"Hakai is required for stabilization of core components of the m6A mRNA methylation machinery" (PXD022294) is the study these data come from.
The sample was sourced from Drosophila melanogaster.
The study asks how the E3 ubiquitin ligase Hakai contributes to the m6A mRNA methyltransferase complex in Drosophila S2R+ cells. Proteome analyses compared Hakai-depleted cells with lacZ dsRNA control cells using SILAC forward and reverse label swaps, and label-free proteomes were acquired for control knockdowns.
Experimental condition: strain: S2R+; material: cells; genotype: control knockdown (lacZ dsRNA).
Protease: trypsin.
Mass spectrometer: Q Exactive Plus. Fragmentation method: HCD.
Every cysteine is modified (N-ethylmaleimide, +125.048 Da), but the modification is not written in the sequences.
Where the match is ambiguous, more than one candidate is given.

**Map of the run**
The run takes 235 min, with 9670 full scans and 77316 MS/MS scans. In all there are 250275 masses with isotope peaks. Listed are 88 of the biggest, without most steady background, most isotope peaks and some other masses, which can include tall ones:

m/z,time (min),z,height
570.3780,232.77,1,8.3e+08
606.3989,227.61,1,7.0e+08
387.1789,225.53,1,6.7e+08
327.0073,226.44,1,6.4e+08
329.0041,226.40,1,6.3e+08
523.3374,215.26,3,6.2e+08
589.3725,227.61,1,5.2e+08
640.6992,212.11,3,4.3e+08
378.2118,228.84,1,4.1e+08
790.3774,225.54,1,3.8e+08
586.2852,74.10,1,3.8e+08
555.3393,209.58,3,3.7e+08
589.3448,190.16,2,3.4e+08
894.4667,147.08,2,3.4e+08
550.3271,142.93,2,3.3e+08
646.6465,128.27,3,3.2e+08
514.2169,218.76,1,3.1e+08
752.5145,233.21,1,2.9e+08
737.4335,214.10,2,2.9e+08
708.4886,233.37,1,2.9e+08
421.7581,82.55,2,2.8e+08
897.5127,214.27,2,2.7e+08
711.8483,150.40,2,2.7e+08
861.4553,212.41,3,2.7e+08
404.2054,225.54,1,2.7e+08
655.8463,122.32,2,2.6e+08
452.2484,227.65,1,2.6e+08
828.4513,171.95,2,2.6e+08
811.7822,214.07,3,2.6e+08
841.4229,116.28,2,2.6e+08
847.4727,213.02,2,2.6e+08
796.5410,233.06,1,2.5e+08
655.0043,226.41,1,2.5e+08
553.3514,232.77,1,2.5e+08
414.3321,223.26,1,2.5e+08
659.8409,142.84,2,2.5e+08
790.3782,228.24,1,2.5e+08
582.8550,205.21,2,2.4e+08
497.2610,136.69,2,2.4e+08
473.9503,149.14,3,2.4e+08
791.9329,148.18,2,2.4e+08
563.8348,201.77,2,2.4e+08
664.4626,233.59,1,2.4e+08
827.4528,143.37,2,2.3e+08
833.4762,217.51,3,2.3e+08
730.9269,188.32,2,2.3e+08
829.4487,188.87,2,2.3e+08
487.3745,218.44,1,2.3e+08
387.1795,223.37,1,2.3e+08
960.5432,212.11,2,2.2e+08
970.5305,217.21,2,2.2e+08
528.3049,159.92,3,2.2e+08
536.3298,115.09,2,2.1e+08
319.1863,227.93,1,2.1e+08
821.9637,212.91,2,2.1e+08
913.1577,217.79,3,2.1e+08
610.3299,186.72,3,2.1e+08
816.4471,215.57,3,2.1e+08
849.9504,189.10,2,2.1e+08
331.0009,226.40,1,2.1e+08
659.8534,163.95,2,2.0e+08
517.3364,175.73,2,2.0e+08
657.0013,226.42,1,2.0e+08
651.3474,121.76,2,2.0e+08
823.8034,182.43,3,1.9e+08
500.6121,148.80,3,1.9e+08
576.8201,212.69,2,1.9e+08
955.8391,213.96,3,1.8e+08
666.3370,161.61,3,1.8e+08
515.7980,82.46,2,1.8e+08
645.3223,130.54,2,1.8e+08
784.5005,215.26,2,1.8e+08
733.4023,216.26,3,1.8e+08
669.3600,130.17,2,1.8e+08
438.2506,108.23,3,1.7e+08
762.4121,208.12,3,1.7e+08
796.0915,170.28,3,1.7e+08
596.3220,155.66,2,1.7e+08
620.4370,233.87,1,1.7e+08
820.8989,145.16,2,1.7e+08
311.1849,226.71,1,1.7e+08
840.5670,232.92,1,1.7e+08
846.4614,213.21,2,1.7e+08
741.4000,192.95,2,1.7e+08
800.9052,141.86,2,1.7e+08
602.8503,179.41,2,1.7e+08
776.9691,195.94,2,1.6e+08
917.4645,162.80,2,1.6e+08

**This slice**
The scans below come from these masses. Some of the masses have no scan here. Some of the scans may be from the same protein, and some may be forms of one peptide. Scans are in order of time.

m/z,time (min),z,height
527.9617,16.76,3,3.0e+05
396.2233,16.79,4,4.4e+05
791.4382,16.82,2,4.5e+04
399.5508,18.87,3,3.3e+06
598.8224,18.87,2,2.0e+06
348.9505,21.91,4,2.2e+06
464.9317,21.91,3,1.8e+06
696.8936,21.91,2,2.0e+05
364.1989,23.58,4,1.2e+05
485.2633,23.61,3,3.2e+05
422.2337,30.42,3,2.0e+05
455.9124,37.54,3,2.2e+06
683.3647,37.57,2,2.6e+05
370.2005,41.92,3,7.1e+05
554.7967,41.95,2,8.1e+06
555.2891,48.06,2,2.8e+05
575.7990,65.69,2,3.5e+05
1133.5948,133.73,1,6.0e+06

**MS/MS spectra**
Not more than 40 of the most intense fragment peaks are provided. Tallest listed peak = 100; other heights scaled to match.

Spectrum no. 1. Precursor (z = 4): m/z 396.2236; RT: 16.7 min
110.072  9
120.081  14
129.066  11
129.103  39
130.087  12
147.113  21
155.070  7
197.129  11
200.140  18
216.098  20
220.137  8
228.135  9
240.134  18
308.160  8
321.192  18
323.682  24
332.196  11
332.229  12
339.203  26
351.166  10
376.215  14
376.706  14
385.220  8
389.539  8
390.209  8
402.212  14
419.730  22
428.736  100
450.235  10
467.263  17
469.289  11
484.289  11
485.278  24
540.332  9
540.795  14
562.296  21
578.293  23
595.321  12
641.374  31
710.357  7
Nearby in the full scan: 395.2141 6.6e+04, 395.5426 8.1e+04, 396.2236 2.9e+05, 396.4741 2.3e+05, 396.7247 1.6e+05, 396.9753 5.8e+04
Putative peptide: EKVQQISQTAHGKK - high, 99%
Ions assigned: 110.07 imm H | 129.10 y1-H2O | 130.09 y1-NH3 | 147.11 y1 | 200.14 internal VQ-CO | 216.10 internal SQ | 228.14 internal VQ | 240.13 b2-H2O | 321.19 y6++ | 332.23 y3 | 339.20 b3-H2O | 376.22 y7-H2O++ | 376.71 y7-NH3++ | 385.22 y7++ | 419.73 y8-H2O++ | 428.74 y8++ | 467.26 b4-H2O | 469.29 y4 | 484.29 internal KVQQ | 485.28 b4 | 540.33 y5 | 540.80 y10-NH3++ | 595.32 b5-H2O | 641.37 y6

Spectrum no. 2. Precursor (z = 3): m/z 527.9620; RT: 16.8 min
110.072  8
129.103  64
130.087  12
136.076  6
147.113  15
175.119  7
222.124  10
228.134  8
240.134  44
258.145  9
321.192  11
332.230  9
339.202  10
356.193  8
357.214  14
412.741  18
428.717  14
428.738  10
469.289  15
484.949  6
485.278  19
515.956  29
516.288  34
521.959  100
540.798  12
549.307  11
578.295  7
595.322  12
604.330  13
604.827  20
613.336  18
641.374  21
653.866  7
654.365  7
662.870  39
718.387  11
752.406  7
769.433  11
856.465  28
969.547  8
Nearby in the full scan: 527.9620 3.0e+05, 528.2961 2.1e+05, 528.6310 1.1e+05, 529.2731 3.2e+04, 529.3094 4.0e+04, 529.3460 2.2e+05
The same neutral mass as scan 1, in a different charge state and at about the same time. Recurring here: that scan's y1, y3, y4, y6, y6++ and y8++.
Putative peptide: EKVQQISQTAHGKK - high, 99%
Ions assigned: 110.07 imm H | 129.10 y1-H2O | 130.09 y1-NH3 | 147.11 y1 | 228.13 internal VQ | 240.13 b2-H2O | 258.15 b2 | 321.19 y6++ | 332.23 y3 | 339.20 b3-H2O | 356.19 internal VQQ | 357.21 b3 | 428.74 y8++ | 469.29 y4 | 484.95 y13+++ | 521.96 parent-H2O+++ | 540.80 y10-NH3++ | 549.31 y10++ | 595.32 b5-H2O | 604.33 y11-H2O++ | 604.83 y11-NH3++ | 613.34 b5 | 641.37 y6 | 653.87 y12-H2O++ | 654.37 y12-H2O++ isotope | 662.87 y12++ | 718.39 b13++ | 752.41 y7-NH3 | 769.43 y7 | 856.47 y8 | 969.55 y9

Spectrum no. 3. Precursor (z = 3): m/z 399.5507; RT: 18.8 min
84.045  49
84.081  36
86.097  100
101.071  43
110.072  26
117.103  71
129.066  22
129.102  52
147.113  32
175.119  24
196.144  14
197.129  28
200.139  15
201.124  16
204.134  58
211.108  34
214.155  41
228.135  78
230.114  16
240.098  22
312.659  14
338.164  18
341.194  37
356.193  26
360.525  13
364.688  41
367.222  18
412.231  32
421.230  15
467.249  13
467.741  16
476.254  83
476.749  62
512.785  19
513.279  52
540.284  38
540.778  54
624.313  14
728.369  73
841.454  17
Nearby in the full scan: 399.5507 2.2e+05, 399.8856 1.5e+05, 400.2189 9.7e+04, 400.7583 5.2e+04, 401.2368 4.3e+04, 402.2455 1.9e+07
Putative peptide: VQQISQTAHGK - high, 99%
Ions assigned: 84.05 imm Q-NH3 | 84.08 imm K-NH3 | 86.10 imm L/I | 101.07 imm Q | 110.07 imm H | 129.10 y1-H2O | 147.11 y1 | 200.14 a2 | 201.12 internal IS | 204.13 y2 | 211.11 b2-NH3 | 228.14 b2 | 230.11 internal QT | 312.66 y6-NH3++ | 341.19 y3 | 356.19 b3 | 364.69 y7++ | 412.23 y4 | 421.23 y8++ | 476.25 y9-H2O++ | 476.75 y9-NH3++ | 513.28 y5 | 540.28 y10-H2O++ | 540.78 y10-NH3++ | 624.31 y6-NH3 | 728.37 y7 | 841.45 y8

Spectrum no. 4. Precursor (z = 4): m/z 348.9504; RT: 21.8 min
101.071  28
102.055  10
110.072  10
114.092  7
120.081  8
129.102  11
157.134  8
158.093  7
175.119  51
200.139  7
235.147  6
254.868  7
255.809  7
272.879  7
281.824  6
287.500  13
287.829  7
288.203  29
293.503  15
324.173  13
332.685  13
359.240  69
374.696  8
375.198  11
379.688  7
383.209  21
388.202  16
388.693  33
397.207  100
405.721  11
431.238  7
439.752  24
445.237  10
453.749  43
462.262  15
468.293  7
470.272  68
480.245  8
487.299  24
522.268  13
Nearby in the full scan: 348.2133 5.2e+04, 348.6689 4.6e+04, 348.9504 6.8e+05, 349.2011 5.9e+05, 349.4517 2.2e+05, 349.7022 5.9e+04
Putative peptide: KRHQNEIQAIR - high, 99%
Ions assigned: 101.07 imm Q | 102.06 imm E | 110.07 imm H | 158.09 y1-NH3 | 175.12 y1 | 288.20 y2 | 324.17 b5-NH3++ | 332.69 b5++ | 359.24 y3 | 388.20 b6-H2O++ | 388.69 b6-NH3++ | 397.21 b6++ | 445.24 b7-NH3++ | 453.75 b7++ | 470.27 y4-NH3 | 487.30 y4

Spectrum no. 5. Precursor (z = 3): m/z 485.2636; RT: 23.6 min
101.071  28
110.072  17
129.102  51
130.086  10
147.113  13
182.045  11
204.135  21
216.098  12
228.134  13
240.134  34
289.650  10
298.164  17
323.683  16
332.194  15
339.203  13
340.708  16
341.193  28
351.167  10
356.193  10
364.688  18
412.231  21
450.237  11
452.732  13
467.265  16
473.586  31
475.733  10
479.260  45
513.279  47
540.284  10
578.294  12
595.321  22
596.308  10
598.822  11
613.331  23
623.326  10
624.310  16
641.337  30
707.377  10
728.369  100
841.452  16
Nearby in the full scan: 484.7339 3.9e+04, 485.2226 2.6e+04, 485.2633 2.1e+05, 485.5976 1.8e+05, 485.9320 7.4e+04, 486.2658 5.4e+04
Compared with scan 2, this peptide measures about 128.10 Da lighter. Recurring here: scan 2's b5 and y1. Moved by the same mass: scan 2's y3 to 204.14 (y2 here), y4 to 341.19 (y3 here), y6 to 513.28 (y5 here), y7 to 641.34 (y6 here), y8 to 728.37 (y7 here).
Putative peptide: EKVQQISQTAHGK - high, 99%
Ions assigned: 101.07 imm Q | 110.07 imm H | 129.10 y1-H2O | 130.09 y1-NH3 | 147.11 y1 | 204.14 y2 | 216.10 internal SQ | 228.13 internal VQ | 240.13 b2-H2O | 298.16 b5-H2O++ | 339.20 b3-H2O | 341.19 y3 | 356.19 internal VQQ | 364.69 y7++ | 412.23 y4 | 467.27 b4-H2O | 479.26 parent-H2O+++ | 513.28 y5 | 540.28 y10-H2O++ | 595.32 b5-H2O | 596.31 b5-NH3 | 598.82 y11++ | 613.33 b5 | 623.33 y6-H2O | 624.31 y6-NH3 | 641.34 y6 | 728.37 y7 | 841.45 y8

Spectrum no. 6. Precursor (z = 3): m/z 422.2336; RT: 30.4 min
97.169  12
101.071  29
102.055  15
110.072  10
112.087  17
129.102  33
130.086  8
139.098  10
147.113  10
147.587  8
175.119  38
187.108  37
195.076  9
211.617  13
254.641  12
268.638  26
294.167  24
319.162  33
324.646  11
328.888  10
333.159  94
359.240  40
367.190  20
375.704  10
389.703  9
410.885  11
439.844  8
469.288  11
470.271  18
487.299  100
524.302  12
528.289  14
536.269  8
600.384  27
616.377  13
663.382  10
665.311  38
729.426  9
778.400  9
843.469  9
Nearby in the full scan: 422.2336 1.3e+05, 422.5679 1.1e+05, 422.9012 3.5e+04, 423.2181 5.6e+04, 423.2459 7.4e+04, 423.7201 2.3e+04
Relative to scan 4, this peptide measures about 128.09 Da lighter. The peaks in common include that scan's y1, y3 and y4. Moved by the same mass, divided by the ion's charge: scan 4's b5++ to 268.64 (b4++ here), b6++ to 333.16 (b5++ here), b7++ to 389.70 (b6++ here).
Putative peptide: RHQNEIQAIR - high, 99%
Ions assigned: 101.07 imm Q | 102.06 imm E | 110.07 imm H | 112.09 imm R-NH3 | 147.59 b2++ | 175.12 y1 | 211.62 b3++ | 268.64 b4++ | 294.17 b2 | 324.65 b5-NH3++ | 333.16 b5++ | 359.24 y3 | 389.70 b6++ | 469.29 y4-H2O | 470.27 y4-NH3 | 487.30 y4 | 536.27 b4 | 600.38 y5 | 665.31 b5 | 729.43 y6 | 778.40 b6 | 843.47 y7

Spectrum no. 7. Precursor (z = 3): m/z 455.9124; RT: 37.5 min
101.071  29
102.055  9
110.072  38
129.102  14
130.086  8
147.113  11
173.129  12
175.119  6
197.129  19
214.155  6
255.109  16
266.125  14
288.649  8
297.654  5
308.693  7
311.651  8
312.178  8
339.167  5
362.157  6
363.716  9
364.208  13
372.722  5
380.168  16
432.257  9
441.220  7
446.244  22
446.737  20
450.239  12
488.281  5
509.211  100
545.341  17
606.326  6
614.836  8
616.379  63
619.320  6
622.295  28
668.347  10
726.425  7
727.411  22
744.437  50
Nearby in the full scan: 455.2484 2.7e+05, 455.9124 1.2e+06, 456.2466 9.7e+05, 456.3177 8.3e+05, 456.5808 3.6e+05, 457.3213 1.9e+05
Putative peptide: HQNEIQAIREK - high, 99%
Ions assigned: 101.07 imm Q | 102.06 imm E | 110.07 imm H | 129.10 y1-H2O | 130.09 y1-NH3 | 147.11 y1 | 255.11 b4++ | 266.13 b2 | 308.69 y5++ | 311.65 b5++ | 362.16 b3-H2O | 363.72 y6-H2O++ | 364.21 y6-NH3++ | 372.72 y6++ | 380.17 b3 | 432.26 y3 | 450.24 parent-NH3+++ | 509.21 b4 | 545.34 y4 | 606.33 y10-NH3++ | 614.84 y10++ | 616.38 y5 | 622.30 b5 | 726.43 y6-H2O | 727.41 y6-NH3 | 744.44 y6

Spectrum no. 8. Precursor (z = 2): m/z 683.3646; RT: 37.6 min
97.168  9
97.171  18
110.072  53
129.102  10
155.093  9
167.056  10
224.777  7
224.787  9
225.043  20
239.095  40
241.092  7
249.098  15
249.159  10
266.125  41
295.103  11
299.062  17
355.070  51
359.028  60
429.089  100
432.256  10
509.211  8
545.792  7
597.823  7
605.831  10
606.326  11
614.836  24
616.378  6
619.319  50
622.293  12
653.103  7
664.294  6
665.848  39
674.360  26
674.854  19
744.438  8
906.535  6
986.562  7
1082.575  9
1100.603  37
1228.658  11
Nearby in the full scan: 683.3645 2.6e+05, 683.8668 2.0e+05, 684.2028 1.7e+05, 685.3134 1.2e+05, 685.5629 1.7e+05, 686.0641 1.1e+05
The same neutral mass as scan 7, in a different charge state and at about the same time. The peaks in common include that scan's b2, b4, b5, y3, y5, y6 and y10++.
Putative peptide: HQNEIQAIREK - high, 99%
Ions assigned: 110.07 imm H | 129.10 y1-H2O | 249.10 b2-NH3 | 266.13 b2 | 432.26 y3 | 509.21 b4 | 545.79 b9++ | 605.83 y10-H2O++ | 606.33 y10-NH3++ | 614.84 y10++ | 616.38 y5 | 622.29 b5 | 674.36 parent-H2O++ | 674.85 parent-NH3++ | 744.44 y6 | 986.56 y8 | 1100.60 y9 | 1228.66 y10

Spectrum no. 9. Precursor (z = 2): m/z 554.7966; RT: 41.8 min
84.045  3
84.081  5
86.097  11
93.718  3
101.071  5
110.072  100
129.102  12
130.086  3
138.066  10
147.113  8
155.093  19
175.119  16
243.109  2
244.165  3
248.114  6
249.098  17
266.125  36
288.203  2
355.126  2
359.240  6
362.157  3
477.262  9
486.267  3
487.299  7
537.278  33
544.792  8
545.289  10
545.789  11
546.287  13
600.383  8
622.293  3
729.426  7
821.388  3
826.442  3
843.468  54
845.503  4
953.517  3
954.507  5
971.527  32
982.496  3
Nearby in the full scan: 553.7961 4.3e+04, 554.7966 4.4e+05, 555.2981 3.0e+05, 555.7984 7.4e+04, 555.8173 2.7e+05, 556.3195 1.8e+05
Against scan 6, this peptide measures about 156.10 Da lighter. The peaks in common include that scan's y1, y3, y4, y5, y6 and y7. Moved by the same mass: that scan's b6 to 622.29 (b5 here).
Putative peptide: HQNEIQAIR - high, 99%
Ions assigned: 84.05 imm E-H2O | 86.10 imm L/I | 101.07 imm Q | 110.07 imm H | 175.12 y1 | 243.11 internal QN | 248.11 b2-H2O | 249.10 b2-NH3 | 266.13 b2 | 288.20 y2 | 359.24 y3 | 362.16 b3-H2O | 477.26 y8-H2O++ | 486.27 y8++ | 487.30 y4 | 545.79 parent-H2O++ | 546.29 parent-NH3++ | 600.38 y5 | 622.29 b5 | 729.43 y6 | 821.39 b7 | 826.44 y7-NH3 | 843.47 y7 | 953.52 y8-H2O | 954.51 y8-NH3 | 971.53 y8

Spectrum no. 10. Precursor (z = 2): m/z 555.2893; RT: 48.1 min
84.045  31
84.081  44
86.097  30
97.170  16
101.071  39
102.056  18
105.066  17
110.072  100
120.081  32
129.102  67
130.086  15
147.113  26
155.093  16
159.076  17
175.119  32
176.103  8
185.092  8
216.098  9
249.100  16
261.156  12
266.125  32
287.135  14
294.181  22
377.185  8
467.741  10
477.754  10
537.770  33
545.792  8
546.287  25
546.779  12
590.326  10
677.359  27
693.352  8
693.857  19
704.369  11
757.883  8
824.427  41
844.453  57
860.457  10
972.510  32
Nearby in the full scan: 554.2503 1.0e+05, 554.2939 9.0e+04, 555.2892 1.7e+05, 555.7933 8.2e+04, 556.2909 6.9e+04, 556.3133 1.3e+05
Putative peptide: HQN[+0.9840]EIQAIR - very low, 25% / HQNEIQ[+0.9840]AIR - very low, 25%
Localization is not certain.
Ions assigned (best match): 84.05 imm E-H2O | 86.10 imm L/I | 101.07 imm Q | 102.06 imm E | 110.07 imm H | 175.12 y1 | 249.10 b2-NH3 | 266.13 b2 | 477.75 y8-H2O++ | 546.29 parent-H2O++ | 546.78 parent-NH3++ | 844.45 y7 | 972.51 y8

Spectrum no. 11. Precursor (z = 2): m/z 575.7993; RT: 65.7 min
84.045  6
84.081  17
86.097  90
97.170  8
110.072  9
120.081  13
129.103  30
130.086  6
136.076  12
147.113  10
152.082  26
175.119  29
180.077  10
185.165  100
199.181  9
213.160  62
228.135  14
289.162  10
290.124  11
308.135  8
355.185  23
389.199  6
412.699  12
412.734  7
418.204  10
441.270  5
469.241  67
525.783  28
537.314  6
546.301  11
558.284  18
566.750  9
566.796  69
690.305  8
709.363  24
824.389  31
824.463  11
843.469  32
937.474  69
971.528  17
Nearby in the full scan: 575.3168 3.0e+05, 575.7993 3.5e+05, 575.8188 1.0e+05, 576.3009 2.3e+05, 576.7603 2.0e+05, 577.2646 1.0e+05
Putative peptide: none found

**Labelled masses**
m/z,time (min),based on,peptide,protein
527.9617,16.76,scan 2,EKVQQISQTAHGKK,eIF3a
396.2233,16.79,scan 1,EKVQQISQTAHGKK,eIF3a
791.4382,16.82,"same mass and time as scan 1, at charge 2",EKVQQISQTAHGKK,eIF3a
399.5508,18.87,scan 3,VQQISQTAHGK,eIF3a
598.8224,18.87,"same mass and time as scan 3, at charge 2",VQQISQTAHGK,eIF3a
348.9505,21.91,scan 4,KRHQNEIQAIR,eIF3a
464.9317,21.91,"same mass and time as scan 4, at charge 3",KRHQNEIQAIR,eIF3a
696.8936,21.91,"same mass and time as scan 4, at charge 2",KRHQNEIQAIR,eIF3a
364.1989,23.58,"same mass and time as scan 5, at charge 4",EKVQQISQTAHGK,eIF3a
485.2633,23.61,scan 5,EKVQQISQTAHGK,eIF3a
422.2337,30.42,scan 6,RHQNEIQAIR,eIF3a
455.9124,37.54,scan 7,HQNEIQAIREK,eIF3a
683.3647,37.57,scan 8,HQNEIQAIREK,eIF3a
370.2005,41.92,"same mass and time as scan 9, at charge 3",HQNEIQAIR,eIF3a
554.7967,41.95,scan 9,HQNEIQAIR,eIF3a
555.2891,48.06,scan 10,HQN[+0.9840]EIQAIR (only a guess),"eIF3a, if the peptide is right"
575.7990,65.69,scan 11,unlabelled,-
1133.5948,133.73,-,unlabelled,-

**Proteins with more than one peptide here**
- Scans 1, 2, 3, 4, 5, 6, 7, 8 and 9: 7 peptides of Eukaryotic translation initiation factor 3 subunit A (eIF3a, Q9VN25). These scans cover residues 625-637 and 641-654 of its 1140 residues. Scan 10 may belong here too.